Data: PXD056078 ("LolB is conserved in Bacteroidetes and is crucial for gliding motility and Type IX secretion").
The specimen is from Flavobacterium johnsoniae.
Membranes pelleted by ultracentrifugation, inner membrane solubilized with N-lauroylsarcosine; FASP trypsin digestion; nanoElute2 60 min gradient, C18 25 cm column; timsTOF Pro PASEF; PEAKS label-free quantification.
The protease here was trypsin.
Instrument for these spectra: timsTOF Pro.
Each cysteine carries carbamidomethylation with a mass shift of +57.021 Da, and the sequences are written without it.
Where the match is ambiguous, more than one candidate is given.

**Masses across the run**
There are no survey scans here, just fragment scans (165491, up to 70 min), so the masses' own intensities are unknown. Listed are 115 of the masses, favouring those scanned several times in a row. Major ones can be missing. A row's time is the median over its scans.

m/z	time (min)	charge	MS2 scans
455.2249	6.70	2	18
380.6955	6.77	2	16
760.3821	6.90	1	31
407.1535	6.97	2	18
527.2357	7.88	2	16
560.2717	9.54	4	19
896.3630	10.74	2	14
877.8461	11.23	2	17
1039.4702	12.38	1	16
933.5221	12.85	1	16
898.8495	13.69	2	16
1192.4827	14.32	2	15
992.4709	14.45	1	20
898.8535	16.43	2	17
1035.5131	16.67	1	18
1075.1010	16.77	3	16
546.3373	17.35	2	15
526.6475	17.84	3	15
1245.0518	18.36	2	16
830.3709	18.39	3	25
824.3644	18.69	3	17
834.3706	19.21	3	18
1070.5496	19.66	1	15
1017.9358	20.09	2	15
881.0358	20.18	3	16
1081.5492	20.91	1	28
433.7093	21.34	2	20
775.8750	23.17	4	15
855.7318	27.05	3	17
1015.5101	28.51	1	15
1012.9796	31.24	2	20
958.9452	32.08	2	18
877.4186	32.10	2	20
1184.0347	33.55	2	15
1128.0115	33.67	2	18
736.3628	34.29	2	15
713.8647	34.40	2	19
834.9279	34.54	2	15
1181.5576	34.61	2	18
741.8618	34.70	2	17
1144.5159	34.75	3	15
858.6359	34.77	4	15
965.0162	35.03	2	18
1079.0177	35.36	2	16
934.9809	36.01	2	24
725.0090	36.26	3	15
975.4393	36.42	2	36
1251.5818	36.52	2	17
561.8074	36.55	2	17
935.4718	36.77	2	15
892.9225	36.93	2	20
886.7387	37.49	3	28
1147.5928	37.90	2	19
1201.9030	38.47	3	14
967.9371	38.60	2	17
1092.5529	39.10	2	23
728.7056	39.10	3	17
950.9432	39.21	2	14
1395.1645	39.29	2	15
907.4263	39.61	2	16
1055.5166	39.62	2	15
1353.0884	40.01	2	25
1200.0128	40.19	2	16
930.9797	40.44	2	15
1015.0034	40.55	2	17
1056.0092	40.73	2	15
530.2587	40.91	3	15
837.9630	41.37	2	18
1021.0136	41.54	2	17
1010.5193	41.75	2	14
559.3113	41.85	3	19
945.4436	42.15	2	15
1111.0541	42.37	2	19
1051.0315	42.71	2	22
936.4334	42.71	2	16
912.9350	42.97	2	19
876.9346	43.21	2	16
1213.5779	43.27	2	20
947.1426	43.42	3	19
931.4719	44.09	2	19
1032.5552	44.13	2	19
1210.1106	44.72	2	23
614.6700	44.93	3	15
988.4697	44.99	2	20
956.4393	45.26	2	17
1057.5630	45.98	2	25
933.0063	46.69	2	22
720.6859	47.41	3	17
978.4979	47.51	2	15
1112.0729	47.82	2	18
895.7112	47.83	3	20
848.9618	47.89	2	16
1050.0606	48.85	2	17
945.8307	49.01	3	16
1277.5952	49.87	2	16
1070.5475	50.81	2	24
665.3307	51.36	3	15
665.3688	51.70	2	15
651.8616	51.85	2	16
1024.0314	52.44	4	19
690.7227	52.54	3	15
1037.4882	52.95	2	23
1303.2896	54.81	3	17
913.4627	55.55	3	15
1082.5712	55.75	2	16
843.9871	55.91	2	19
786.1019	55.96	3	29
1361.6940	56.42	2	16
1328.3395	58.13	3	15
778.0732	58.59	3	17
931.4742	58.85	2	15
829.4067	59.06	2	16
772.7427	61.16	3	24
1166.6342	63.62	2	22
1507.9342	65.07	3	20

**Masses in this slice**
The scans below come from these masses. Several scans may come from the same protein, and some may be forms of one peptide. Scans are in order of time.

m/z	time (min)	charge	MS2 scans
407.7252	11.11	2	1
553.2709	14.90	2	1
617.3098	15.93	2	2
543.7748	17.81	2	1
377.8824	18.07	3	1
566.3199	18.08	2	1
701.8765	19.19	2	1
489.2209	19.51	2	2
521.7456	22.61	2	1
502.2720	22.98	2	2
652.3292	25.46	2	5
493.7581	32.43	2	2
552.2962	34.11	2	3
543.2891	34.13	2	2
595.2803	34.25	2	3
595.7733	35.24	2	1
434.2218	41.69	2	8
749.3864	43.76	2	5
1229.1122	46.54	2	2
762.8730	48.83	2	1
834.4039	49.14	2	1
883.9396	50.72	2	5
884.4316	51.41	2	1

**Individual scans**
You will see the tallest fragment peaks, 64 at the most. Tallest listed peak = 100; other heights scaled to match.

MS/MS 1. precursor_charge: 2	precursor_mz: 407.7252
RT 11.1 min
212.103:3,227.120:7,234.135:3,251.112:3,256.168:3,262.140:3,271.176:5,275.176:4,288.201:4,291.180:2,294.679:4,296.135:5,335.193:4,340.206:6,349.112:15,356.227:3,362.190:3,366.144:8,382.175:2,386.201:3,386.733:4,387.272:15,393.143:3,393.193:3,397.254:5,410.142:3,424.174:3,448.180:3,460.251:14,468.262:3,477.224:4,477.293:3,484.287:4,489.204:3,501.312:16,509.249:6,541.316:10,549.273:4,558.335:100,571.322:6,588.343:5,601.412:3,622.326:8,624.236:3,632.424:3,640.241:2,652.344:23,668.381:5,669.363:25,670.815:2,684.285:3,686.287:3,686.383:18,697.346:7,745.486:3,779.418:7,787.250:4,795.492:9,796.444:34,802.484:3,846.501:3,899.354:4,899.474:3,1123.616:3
Proposed peptide: QQGNVLR
Conf.: 90%
Source protein: Phosphate-selective porin O and P (SAMN05444388_11164, A0A1M7EWZ4)
Peak identities:
558.335: y5
669.363: y6-NH3
686.383: y6
501.312: y4
387.272: y3
541.316: y5-NH3
622.326: b6-H2O
509.249: b5-H2O
296.135: b3-H2O
271.176: y2-NH3
288.201: y2
484.287: y4-NH3
335.193: y6-NH3^2

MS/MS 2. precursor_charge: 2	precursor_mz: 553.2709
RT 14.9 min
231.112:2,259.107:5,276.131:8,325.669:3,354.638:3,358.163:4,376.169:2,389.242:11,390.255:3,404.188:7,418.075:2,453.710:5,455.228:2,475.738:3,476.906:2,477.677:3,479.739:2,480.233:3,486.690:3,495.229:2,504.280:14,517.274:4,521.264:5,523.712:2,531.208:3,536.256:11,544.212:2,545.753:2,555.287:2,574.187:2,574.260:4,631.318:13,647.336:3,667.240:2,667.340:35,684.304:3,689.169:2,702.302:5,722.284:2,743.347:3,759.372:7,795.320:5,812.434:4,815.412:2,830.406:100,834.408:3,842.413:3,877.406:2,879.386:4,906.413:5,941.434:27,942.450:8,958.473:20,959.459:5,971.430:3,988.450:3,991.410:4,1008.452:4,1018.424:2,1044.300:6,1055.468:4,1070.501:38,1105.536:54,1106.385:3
Proposed peptide: FQYYDGGKK
Conf.: 99%
Source protein: Phosphate-selective porin O and P (SAMN05444388_11164, A0A1M7EWZ4)
Peak identities:
830.406: y7
1105.536: p
667.340: y6
941.434: b8-H2O
958.473: y8
504.280: y5
276.131: b2
259.107: b2-NH3
479.739: y8^2
Probably co-isolated: VTM[Oxidation]QNLNDR [z=2] - y3 404.188, y4 517.274, y5 631.318, y6 759.372, y7 906.413

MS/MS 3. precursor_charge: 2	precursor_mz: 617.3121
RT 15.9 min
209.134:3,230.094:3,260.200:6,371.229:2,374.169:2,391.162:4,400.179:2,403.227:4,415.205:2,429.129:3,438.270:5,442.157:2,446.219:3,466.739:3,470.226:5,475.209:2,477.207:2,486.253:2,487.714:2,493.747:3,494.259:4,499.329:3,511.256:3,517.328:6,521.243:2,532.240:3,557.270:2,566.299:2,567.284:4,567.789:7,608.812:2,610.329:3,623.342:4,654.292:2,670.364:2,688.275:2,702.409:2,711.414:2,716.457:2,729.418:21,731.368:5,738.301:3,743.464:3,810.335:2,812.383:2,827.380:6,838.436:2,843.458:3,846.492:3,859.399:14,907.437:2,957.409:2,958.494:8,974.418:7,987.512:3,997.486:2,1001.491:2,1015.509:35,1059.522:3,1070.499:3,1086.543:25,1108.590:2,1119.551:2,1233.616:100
Proposed peptide: FAGDNPDKELK
Conf.: 99%
Source protein: Multifunctional fusion protein (secDF, Q5I6C2)
Peak identities:
1233.616: p
1015.509: y9
1086.543: y10
729.418: y6
958.494: y8
974.418: b9
827.380: b8-H2O
260.200: y2
517.328: y4
470.226: PDKE internal
391.162: b4
843.458: y7
499.329: y4-H2O
1070.499: b10-NH3
957.409: b9-NH3
487.714: b9^2
486.253: DKEL internal
442.157: DNPD internal
711.414: y6-H2O
997.486: y9-H2O
371.229: y3-H2O

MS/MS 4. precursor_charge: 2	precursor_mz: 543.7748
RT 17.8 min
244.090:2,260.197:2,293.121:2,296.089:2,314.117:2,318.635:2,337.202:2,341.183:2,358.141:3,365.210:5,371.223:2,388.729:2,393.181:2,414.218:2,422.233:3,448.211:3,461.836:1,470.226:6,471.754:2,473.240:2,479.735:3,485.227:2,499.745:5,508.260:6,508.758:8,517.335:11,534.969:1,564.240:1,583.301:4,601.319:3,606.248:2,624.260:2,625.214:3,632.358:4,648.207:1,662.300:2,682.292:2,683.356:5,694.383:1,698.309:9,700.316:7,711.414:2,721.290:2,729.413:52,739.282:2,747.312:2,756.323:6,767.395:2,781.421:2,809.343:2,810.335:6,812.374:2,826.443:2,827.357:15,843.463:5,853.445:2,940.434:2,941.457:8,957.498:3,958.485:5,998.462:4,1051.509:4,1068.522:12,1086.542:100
Relative to scan 3, this peptide measures about 147.07 Da lighter. Recurring here: that scan's y2, y4, y6, y7 and y8. Moved by the same mass: scan 3's b4 to 244.090 (b3 here), b9 to 827.357 (b8 here).
Proposed peptide: AGDNPDKELK
Conf.: 99%
Source protein: Multifunctional fusion protein (secDF, Q5I6C2)
Peak identities:
1086.542: p
729.413: y6
827.357: b8
517.335: y4
698.309: b7
941.457: y8-NH3
470.226: PDKE internal
810.335: b8-NH3
508.260: y9^2
499.745: y9-NH3^2
365.210: y6^2
958.485: y8
843.463: y7
998.462: y9-NH3
632.358: y5
422.233: y7^2
358.141: b4
371.223: y3-H2O
809.343: b8-H2O
826.443: y7-NH3
341.183: PDK internal
260.197: y2
244.090: b3
940.434: b9
711.414: y6-H2O

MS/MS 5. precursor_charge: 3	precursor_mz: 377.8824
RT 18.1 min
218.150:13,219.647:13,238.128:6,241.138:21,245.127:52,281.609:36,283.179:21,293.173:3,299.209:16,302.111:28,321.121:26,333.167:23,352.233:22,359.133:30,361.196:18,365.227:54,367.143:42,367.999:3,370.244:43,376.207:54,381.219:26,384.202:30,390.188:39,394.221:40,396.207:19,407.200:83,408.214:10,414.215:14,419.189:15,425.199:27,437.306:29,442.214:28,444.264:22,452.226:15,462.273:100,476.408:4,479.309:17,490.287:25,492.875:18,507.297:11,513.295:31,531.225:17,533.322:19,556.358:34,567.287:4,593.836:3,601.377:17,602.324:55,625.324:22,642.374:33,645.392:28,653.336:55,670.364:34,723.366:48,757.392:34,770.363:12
Proposed peptide: KQHIYPFAK
Conf.: 95%
Source protein: Phosphate-selective porin O and P (SAMN05444388_11164, A0A1M7EWZ4)
Peak identities:
462.273: y4
653.336: b5-NH3
376.207: b3-H2O
394.221: b3
670.364: b5
642.374: a5
490.287: b4-NH3
625.324: y5
361.196: y6-NH3^2
479.309: a4
414.215: HIY internal
218.150: y2
507.297: b4

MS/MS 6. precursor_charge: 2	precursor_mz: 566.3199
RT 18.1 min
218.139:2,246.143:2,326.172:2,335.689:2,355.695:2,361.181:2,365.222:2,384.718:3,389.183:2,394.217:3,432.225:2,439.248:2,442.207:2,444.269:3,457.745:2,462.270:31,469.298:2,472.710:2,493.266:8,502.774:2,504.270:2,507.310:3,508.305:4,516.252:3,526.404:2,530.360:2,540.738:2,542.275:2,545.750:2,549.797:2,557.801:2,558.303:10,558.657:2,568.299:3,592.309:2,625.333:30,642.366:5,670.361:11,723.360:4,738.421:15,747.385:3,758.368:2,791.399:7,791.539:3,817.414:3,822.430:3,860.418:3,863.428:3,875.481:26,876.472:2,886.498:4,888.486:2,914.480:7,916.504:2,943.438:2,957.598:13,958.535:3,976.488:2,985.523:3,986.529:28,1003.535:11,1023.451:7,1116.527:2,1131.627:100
The same neutral mass as scan 5, in a different charge state and at about the same time. Recurring here: that scan's b3, b4, b5, y4 and y5.
Proposed peptide: KQHIYPFAK
Conf.: 99%
Source protein: Phosphate-selective porin O and P (SAMN05444388_11164, A0A1M7EWZ4)
Peak identities:
1131.627: p
462.270: y4
625.333: y5
986.529: y8-NH3
875.481: y7
738.421: y6
670.361: b5
1003.535: y8
493.266: b8^2
914.480: b7
886.498: a7
507.310: b4
985.523: b8
394.217: b3
365.222: y3
457.745: b7^2
557.801: p-NH3^2
542.275: QHIY internal
335.689: b5^2

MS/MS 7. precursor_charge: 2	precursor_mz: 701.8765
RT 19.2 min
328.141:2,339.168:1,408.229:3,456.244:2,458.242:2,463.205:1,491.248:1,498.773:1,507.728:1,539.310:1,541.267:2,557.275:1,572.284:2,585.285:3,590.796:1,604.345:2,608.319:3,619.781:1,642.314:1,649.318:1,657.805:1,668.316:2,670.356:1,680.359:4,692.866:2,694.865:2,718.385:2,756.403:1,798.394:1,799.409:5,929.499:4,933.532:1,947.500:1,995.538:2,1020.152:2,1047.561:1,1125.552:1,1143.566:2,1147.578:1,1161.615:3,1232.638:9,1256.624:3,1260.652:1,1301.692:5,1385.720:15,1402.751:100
Proposed peptide: GLANNSKNPVFNK
Conf.: 99%
Source protein: Multifunctional fusion protein (secDF, Q5I6C2)
Peak identities:
1402.751: p
1232.638: y11
799.409: b8
608.319: y11-NH3^2
408.229: y3
1161.615: y10
1256.624: b12
692.866: p-H2O^2
718.385: y6
995.538: b10
604.345: y5
1047.561: y9
339.168: b4-NH3
557.275: b6
1125.552: b11-NH3
933.532: y8

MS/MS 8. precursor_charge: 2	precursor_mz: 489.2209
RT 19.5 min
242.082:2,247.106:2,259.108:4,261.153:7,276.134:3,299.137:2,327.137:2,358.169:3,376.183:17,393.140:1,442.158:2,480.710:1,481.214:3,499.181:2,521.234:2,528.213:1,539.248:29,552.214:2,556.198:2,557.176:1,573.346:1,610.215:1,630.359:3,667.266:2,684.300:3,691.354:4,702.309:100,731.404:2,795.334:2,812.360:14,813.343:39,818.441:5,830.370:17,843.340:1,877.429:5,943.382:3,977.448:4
Relative to scan 2, this peptide measures about 128.10 Da lighter. The peaks in common include scan 2's b2. Moved by the same mass: scan 2's y5 to 376.183 (y4 here), y6 to 539.248 (y5 here), y7 to 702.309 (y6 here), y8 to 830.370 (y7 here).
Proposed peptide: FQYYDGGK
Conf.: 99%
Source protein: Phosphate-selective porin O and P (SAMN05444388_11164, A0A1M7EWZ4)
Peak identities:
702.309: y6
813.343: y7-NH3
539.248: y5
376.183: y4
830.370: y7
812.360: y7-H2O
261.153: y3
259.108: b2-NH3
276.134: b2
358.169: y4-H2O
684.300: y6-H2O
521.234: y5-H2O
499.181: YYDG internal
442.158: YYD internal
393.140: YDGG internal
480.710: p-NH3^2

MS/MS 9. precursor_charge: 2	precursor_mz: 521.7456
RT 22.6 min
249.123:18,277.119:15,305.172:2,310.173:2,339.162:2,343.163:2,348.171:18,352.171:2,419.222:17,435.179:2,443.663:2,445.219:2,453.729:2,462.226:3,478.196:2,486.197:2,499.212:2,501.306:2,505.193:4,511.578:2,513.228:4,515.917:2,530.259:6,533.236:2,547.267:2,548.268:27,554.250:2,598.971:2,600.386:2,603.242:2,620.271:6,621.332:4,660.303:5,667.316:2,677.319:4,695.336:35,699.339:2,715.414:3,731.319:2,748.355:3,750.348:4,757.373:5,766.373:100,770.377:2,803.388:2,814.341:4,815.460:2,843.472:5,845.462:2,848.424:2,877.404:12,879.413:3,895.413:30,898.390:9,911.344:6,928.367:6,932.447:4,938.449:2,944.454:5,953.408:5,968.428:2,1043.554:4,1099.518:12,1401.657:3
Proposed peptide: FEAFEANSK
Conf.: 99%
Source protein: Multifunctional fusion protein (secDF, Q5I6C2)
Peak identities:
766.373: y7
695.336: y6
895.413: y8
548.268: y5
249.123: a2
348.171: y6^2
419.222: y4
277.119: b2
877.404: y8-H2O
530.259: y5-H2O
677.319: y6-H2O
513.228: p-NH3^2
748.355: y7-H2O
339.162: y6-H2O^2

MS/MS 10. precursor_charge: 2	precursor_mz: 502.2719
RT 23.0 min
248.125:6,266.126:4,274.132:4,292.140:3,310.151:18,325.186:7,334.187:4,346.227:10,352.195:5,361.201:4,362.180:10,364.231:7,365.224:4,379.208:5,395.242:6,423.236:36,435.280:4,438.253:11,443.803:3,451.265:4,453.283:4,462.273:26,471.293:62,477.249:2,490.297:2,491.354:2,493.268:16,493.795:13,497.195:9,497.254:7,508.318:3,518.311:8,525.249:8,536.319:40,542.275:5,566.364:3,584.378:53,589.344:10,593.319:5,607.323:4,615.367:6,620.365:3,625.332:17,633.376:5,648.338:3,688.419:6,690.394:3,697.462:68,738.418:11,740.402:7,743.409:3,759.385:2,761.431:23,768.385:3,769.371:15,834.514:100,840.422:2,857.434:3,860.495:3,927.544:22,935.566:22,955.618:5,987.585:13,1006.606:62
Compared with scan 6, this peptide measures about 128.10 Da lighter. Recurring here: that scan's y3, y4, y5 and y6. Moved by the same mass: that scan's b3 to 266.126 (b2 here), b4 to 379.208 (b3 here), b5 to 542.275 (b4 here), b8 to 857.434 (b7 here).
Proposed peptide: QHIYPFAK
Conf.: 99%
Source protein: Phosphate-selective porin O and P (SAMN05444388_11164, A0A1M7EWZ4)
Peak identities:
462.273: y4
625.332: y5
493.268: p-H2O^2
769.371: b6-NH3
738.418: y6
362.180: b3-NH3
525.249: b4-NH3
379.208: b3
542.275: b4
266.126: b2
361.201: b3-H2O
365.224: y3
768.385: b6-H2O
857.434: b7

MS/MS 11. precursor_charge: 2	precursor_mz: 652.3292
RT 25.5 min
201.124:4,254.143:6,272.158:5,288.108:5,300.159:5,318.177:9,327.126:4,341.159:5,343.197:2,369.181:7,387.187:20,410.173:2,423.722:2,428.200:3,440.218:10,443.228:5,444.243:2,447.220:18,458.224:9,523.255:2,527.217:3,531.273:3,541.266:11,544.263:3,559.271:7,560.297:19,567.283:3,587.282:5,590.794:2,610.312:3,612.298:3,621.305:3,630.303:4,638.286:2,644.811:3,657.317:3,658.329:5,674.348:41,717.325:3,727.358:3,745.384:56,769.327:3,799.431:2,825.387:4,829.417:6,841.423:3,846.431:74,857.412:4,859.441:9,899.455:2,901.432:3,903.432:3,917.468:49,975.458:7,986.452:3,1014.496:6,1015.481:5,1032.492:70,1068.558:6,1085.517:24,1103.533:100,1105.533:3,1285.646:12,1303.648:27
Proposed peptide: SLADATANLEGNK
Conf.: 99%
Source protein: Multifunctional fusion protein (secDF, Q5I6C2)
Peak identities:
1103.533: y11
846.431: y8
1032.492: y10
745.384: y7
917.468: y9
674.348: y6
1303.648: p
1085.517: y11-H2O
387.187: b4
447.220: y4
541.266: b6-H2O
440.218: b5-H2O
458.224: b5
318.177: y3
369.181: b4-H2O
559.271: b6
272.158: b3
630.303: b7
201.124: b2
531.273: a6
657.317: y6-NH3
612.298: b7-H2O
899.455: y9-H2O
423.722: y8^2

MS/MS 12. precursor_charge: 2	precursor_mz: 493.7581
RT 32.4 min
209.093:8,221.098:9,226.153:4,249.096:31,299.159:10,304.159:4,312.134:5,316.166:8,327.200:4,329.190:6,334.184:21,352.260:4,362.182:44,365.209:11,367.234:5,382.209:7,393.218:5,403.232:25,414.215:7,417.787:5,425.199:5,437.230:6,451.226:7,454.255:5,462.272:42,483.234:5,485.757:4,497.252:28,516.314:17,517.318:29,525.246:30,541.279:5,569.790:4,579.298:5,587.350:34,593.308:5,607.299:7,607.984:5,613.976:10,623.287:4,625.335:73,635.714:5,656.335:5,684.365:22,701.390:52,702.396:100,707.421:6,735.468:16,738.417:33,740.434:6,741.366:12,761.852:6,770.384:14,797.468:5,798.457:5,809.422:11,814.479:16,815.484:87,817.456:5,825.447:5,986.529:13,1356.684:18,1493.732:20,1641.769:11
Relative to scan 10, the neutral mass is about 17.03 Da lighter. Shared peaks include scan 10's y4, y5 and y6. Shifted by that mass: that scan's b2 to 249.096, b3 to 362.182, b4 to 525.246.
Proposed peptide: [Gln->pyro-Glu]-QHIYPFAK
Conf.: 90%
Source protein: Phosphate-selective porin O and P (SAMN05444388_11164, A0A1M7EWZ4)
Peak identities:
625.335: y5
362.182: b3
462.272: y4
738.417: y6
249.096: b2
525.246: b4
497.252: a4
334.184: a3
316.166: PFA internal
414.215: HIY internal

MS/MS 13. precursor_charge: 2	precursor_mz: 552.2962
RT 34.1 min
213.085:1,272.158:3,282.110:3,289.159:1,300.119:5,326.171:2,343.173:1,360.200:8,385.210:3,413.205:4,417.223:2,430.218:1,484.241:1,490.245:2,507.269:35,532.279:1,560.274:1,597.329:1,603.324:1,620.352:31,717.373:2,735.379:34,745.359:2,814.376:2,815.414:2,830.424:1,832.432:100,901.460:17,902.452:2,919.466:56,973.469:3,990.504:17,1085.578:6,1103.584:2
Proposed peptide: LASPDIFANR
Conf.: 99%
Source protein: Multifunctional fusion protein (secDF, Q5I6C2)
Peak identities:
832.432: y7
919.466: y8
507.269: y4
735.379: y6
620.352: y5
901.460: y8-H2O
990.504: y9
360.200: y3
300.119: SPD internal
413.205: SPDI internal
272.158: b3
973.469: y9-NH3
282.110: SPD-H2O internal
326.171: PDI internal
490.245: y4-NH3
717.373: y6-H2O
1103.584: p
603.324: y5-NH3
484.241: b5
213.085: PD internal
343.173: y3-NH3
597.329: b6
289.159: y2

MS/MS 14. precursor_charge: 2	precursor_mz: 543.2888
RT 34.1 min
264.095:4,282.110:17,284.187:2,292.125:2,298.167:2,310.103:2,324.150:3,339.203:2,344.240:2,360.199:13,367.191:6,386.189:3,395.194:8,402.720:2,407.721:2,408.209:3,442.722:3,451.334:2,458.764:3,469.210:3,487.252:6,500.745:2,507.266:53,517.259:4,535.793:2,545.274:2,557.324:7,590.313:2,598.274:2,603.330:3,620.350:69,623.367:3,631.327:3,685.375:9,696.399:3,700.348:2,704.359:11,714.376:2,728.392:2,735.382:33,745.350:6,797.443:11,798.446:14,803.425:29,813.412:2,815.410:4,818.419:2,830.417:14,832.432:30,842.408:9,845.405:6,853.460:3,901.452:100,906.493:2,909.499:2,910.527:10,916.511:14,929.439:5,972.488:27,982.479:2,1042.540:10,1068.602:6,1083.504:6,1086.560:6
Compared with scan 13, the neutral mass is about 18.01 Da lighter. The peaks in common include that scan's y3, y4, y5, y6 and y7. Moved by the same mass: that scan's y8 to 901.452, y9 to 972.488.
Proposed peptide: LAS[Dehydrated]PDIFANR
Conf.: 90%
Source protein: Multifunctional fusion protein (secDF, Q5I6C2)
Peak identities:
901.452: y8
620.350: y5
507.266: y4
735.382: y6
832.432: y7
972.488: y9
282.110: S[Dehydrated]PD internal
360.199: y3
395.194: S[Dehydrated]PDI internal
815.410: y7-NH3
442.722: y8-NH3^2
408.209: y7-NH3^2
603.330: y5-NH3

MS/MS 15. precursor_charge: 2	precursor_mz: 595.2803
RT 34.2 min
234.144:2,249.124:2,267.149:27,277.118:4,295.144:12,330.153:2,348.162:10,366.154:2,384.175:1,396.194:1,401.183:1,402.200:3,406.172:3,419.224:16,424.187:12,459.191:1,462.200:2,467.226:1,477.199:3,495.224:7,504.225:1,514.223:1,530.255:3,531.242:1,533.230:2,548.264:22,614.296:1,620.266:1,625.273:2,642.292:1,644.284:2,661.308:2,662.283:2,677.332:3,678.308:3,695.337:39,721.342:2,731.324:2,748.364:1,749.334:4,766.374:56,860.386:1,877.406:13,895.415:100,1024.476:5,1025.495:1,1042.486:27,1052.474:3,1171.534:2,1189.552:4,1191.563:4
Relative to scan 9, this peptide measures about 147.07 Da heavier. Recurring here: that scan's y4, y5, y6, y7 and y8. Shifted by that mass: that scan's b2 to 424.187 (b3 here).
Proposed peptide: FFEAFEANSK
Conf.: 99%
Source protein: Multifunctional fusion protein (secDF, Q5I6C2)
Peak identities:
895.415: y8
766.374: y7
695.337: y6
1042.486: y9
267.149: a2
548.264: y5
419.224: y4
877.406: y8-H2O
295.144: b2
424.187: b3
495.224: b4
1024.476: y9-H2O
277.118: FE internal
1189.552: p
678.308: y6-NH3
530.255: y5-H2O
406.172: b3-H2O
402.200: y4-NH3
477.199: EAFE internal
677.332: y6-H2O
249.124: FE-CO internal
462.200: FEAN internal
234.144: y2
396.194: a3
614.296: a5
642.292: b5
748.364: y7-H2O
467.226: a4
531.242: y5-NH3

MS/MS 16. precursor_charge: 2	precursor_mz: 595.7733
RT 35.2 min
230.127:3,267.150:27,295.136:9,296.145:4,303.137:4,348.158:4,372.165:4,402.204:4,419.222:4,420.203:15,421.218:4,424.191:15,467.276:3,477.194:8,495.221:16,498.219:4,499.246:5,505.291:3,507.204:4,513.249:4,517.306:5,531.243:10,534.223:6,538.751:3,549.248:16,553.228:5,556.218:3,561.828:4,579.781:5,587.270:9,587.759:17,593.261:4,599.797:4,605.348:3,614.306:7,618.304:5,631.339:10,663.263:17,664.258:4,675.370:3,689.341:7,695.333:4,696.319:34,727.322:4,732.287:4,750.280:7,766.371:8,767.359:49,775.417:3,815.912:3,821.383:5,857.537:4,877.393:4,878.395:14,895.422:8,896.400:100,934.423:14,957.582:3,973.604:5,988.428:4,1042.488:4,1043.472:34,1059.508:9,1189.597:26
Compared with scan 15, the neutral mass is about 0.99 Da heavier. Shared peaks include scan 15's b3 and b4. Moved by the same mass: that scan's y4 to 420.203, y5 to 549.248, y6 to 696.319, y7 to 767.359, y8 to 896.400.
Proposed peptide: FFEAFEAN[Deamidated]SK
Conf.: 90%
Source protein: Multifunctional fusion protein (secDF, Q5I6C2)
Peak identities:
896.400: y8
767.359: y7
696.319: y6
1043.472: y9
267.150: a2
549.248: y5
495.221: b4
420.203: y4
424.191: b3
878.395: y8-H2O
531.243: y5-H2O
587.270: p-NH3^2
477.194: EAFE internal
348.158: FEA internal
402.204: y4-H2O

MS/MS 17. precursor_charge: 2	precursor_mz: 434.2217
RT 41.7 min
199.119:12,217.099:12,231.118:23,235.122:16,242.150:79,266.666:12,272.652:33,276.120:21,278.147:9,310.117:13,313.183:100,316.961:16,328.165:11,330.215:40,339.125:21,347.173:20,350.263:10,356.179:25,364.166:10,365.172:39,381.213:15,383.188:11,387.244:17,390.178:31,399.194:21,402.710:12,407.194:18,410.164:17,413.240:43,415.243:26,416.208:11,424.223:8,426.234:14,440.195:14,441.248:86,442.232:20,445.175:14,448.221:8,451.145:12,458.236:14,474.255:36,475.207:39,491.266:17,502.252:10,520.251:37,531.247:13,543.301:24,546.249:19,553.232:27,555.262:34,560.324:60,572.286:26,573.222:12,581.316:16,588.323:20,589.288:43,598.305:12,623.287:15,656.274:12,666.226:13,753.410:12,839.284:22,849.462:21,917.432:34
Proposed peptide: LQAQFNF
Conf.: 70%
Source protein: Phosphate-selective porin O and P (SAMN05444388_11164, A0A1M7EWZ4), if the peptide is right
Peak identities:
313.183: b3
441.248: b4
242.150: b2
560.324: a5
555.262: y4
390.178: QFN internal
347.173: AQF internal
588.323: b5
410.164: y3-NH3
328.165: QAQ internal
424.223: b4-NH3

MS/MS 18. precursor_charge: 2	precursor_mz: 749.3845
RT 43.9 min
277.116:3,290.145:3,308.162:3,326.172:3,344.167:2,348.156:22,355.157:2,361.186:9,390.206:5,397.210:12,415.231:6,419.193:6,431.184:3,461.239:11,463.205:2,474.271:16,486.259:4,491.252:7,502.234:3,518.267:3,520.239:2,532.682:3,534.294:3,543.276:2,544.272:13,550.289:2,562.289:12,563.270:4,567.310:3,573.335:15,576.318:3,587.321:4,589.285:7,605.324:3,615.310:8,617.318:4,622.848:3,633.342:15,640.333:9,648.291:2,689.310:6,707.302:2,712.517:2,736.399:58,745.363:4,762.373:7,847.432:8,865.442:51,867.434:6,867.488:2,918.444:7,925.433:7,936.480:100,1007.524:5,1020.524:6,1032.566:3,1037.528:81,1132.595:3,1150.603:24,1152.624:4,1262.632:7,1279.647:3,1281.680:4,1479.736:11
Proposed peptide: AFELTAEYVIADR
Conf.: 99%
Source protein: Phosphate-selective porin O and P (SAMN05444388_11164, A0A1M7EWZ4)
Peak identities:
936.480: y8
1037.528: y9
736.399: y6
865.442: y7
1150.603: y10
348.156: b3
474.271: y4
573.335: y5
544.272: b5-H2O
562.289: b5
461.239: b4
640.333: y11^2
361.186: y3
615.310: b6-H2O
847.432: y7-H2O
762.373: b7
925.433: b8
1262.632: y11-NH3
491.252: FELT internal
390.206: FEL internal
1132.595: y10-H2O
290.145: y2
1279.647: y11
534.294: a5

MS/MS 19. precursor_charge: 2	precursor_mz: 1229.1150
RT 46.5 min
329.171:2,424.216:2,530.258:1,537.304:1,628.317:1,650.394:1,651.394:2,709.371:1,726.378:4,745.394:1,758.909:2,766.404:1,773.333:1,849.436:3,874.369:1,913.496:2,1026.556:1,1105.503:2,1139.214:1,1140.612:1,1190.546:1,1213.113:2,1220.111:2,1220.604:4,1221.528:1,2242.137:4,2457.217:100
Proposed peptide: NTLTNTVDETDLNGGYVLLNYK
Conf.: 90%
Source protein: Phosphate-selective porin O and P (SAMN05444388_11164, A0A1M7EWZ4)
Peak identities:
2457.217: p
2242.137: y20
1220.604: p-NH3^2
726.378: b7-H2O
1220.111: p-H2O^2
424.216: y3
1140.612: y10
537.304: y4
650.394: y5
1026.556: y9

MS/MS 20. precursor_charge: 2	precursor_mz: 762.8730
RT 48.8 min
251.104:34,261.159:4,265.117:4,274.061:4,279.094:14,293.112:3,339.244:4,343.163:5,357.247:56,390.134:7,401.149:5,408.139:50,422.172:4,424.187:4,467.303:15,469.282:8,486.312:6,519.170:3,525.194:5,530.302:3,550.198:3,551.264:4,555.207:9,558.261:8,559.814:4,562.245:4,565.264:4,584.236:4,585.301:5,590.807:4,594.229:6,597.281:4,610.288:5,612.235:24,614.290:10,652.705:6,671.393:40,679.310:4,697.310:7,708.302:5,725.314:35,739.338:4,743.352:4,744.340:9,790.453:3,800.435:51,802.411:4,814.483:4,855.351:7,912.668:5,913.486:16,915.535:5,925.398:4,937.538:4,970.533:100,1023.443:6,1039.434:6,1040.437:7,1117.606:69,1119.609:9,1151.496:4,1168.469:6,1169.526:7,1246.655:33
Proposed peptide: DYEFGIEWQPIK
Conf.: 99%
Source protein: Phosphate-selective porin O and P (SAMN05444388_11164, A0A1M7EWZ4)
Peak identities:
970.533: y8
1117.606: y9
357.247: y3
800.435: y6
408.139: b3
671.393: y5
725.314: b6
251.104: a2
1246.655: y10
612.235: b5
279.094: b2
555.207: b4
1040.437: b8
390.134: b3-H2O
594.229: b5-H2O
584.236: a5
265.117: YE-CO internal
293.112: YE internal

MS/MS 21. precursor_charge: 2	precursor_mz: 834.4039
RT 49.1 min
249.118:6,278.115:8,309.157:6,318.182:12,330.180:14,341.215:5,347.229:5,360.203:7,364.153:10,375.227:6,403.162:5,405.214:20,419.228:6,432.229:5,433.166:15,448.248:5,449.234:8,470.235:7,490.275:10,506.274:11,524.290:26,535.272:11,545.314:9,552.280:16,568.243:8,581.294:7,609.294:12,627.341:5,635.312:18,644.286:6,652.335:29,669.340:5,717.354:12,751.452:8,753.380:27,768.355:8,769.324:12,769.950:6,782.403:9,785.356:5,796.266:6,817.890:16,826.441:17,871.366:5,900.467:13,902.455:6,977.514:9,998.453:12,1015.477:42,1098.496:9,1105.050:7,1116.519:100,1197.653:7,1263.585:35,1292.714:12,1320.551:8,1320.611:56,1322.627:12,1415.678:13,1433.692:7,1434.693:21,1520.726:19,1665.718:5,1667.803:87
Proposed peptide: FSLGFTDFTYNEVK
Conf.: 99%
Source protein: Multifunctional fusion protein (secDF, Q5I6C2)
Peak identities:
1116.519: y9
1667.803: p
1320.611: y11
1015.477: y8
1263.585: y10
652.335: y5
753.380: y6
524.290: a5
405.214: b4
1520.726: y13
635.312: b6-H2O
552.280: b5
330.180: b3-H2O
1415.678: y12-H2O
318.182: LGF internal
717.354: y12^2
998.453: b9-H2O
364.153: FTD internal
1098.496: y9-H2O
278.115: YN internal
768.355: b7
1433.692: y12
375.227: y3
419.228: LGFT internal

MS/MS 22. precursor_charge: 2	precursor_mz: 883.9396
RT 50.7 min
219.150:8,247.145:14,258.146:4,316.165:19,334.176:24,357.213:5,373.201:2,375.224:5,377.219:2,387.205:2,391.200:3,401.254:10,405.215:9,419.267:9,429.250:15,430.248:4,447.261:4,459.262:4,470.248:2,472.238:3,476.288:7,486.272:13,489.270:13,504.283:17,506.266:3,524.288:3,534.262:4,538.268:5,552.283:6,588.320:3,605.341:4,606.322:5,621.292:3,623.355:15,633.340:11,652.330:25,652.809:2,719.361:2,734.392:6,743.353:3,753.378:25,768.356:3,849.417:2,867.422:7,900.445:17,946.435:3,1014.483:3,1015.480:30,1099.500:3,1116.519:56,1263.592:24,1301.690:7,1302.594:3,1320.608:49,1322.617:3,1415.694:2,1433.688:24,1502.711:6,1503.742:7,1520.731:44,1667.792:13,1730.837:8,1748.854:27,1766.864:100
Compared with scan 21, the neutral mass is about 99.07 Da heavier. The peaks in common include that scan's y5, y6, y8, y9, y10, y11, y12 and y13. Shifted by that mass: scan 21's b4 to 504.283 (b5 here), b7 to 867.422 (b8 here).
Proposed peptide: VFSLGFTDFTYNEVK
Conf.: 99%
Source protein: Multifunctional fusion protein (secDF, Q5I6C2)
Peak identities:
1766.864: p
1116.519: y9
1320.608: y11
1520.731: y13
1015.480: y8
753.378: y6
652.330: y5
1433.688: y12
1263.592: y10
334.176: b3
316.165: b3-H2O
504.283: b5
900.445: y7
429.250: b4-H2O
247.145: b2
489.270: y4
1667.792: y14
486.272: b5-H2O
633.340: b6-H2O
419.267: a4
405.215: FSLG internal
219.150: a2
476.288: a5
867.422: b8
1502.711: y13-H2O
734.392: b7-H2O
357.213: y3-H2O
375.224: y3
258.146: SLG internal
447.261: b4
1302.594: y11-H2O
1099.500: y9-NH3
472.238: y4-NH3
1014.483: b9
1415.694: y12-H2O
849.417: b8-H2O

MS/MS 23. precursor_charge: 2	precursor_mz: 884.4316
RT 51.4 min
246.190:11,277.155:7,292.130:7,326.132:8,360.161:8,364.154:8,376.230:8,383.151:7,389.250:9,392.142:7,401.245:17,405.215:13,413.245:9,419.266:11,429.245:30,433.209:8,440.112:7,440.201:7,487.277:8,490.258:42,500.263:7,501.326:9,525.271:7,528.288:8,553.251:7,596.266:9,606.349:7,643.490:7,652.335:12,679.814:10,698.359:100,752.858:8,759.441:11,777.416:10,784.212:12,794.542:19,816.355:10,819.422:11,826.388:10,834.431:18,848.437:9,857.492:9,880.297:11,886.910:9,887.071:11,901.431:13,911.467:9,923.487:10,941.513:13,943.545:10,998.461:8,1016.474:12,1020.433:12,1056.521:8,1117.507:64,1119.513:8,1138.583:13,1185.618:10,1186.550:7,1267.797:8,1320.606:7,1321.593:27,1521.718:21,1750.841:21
Against scan 22, the neutral mass is about 0.98 Da heavier. Shifted by that mass: scan 22's y4 to 490.258, y7 to 901.431, y8 to 1016.474, y9 to 1117.507, y11 to 1321.593.
Proposed peptide: VFSLGFTDFTYN[Deamidated]EVK
Conf.: 55%
Source protein: Multifunctional fusion protein (secDF, Q5I6C2), if the peptide is right
Peak identities:
1117.507: y9
490.258: y4
429.245: b4-H2O
1321.593: y11
1521.718: y13
901.431: y7
405.215: FSLG internal
1016.474: y8
826.388: y14-NH3^2
752.858: y13-NH3^2
998.461: y8-H2O
364.154: FTD internal

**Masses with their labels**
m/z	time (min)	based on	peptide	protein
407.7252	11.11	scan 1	QQGNVLR	Phosphate-selective porin O and P (A0A1M7EWZ4)
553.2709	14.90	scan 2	FQYYDGGKK	Phosphate-selective porin O and P (A0A1M7EWZ4)
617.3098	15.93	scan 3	FAGDNPDKELK	secDF
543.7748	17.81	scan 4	AGDNPDKELK	secDF
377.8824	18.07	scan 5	KQHIYPFAK	Phosphate-selective porin O and P (A0A1M7EWZ4)
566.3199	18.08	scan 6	KQHIYPFAK	Phosphate-selective porin O and P (A0A1M7EWZ4)
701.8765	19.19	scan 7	GLANNSKNPVFNK	secDF
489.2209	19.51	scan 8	FQYYDGGK	Phosphate-selective porin O and P (A0A1M7EWZ4)
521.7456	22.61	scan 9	FEAFEANSK	secDF
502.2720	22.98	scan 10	QHIYPFAK	Phosphate-selective porin O and P (A0A1M7EWZ4)
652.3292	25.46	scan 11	SLADATANLEGNK	secDF
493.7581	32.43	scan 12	[Gln->pyro-Glu]-QHIYPFAK	Phosphate-selective porin O and P (A0A1M7EWZ4)
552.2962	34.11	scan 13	LASPDIFANR	secDF
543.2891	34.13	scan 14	LAS[Dehydrated]PDIFANR	secDF
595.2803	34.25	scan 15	FFEAFEANSK	secDF
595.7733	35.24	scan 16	FFEAFEAN[Deamidated]SK	secDF
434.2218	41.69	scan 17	LQAQFNF (uncertain)	Phosphate-selective porin O and P (A0A1M7EWZ4), if the peptide is right
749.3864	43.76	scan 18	AFELTAEYVIADR	Phosphate-selective porin O and P (A0A1M7EWZ4)
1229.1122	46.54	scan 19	NTLTNTVDETDLNGGYVLLNYK	Phosphate-selective porin O and P (A0A1M7EWZ4)
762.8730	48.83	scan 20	DYEFGIEWQPIK	Phosphate-selective porin O and P (A0A1M7EWZ4)
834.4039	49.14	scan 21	FSLGFTDFTYNEVK	secDF
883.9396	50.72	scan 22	VFSLGFTDFTYNEVK	secDF
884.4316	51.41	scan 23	VFSLGFTDFTYN[Deamidated]EVK (uncertain)	secDF, if the peptide is right

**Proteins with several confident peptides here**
- Scans 1, 2, 5, 6, 8, 10, 12, 18, 19 and 20: 8 peptides of Phosphate-selective porin O and P (SAMN05444388_11164, A0A1M7EWZ4). These scans cover residues 327-348, 353-370, 382-406 and 418-424 of its 431 residues. Scan 17 may belong here too.
- Scans 3, 4, 7, 9, 11, 13, 14, 15, 16, 21 and 22: 9 peptides of Multifunctional fusion protein (secDF, Q5I6C2). These scans cover residues 38-48, 58-72, 100-125, 131-140 and 145-154 of its 991 residues. Scan 23 may belong here too.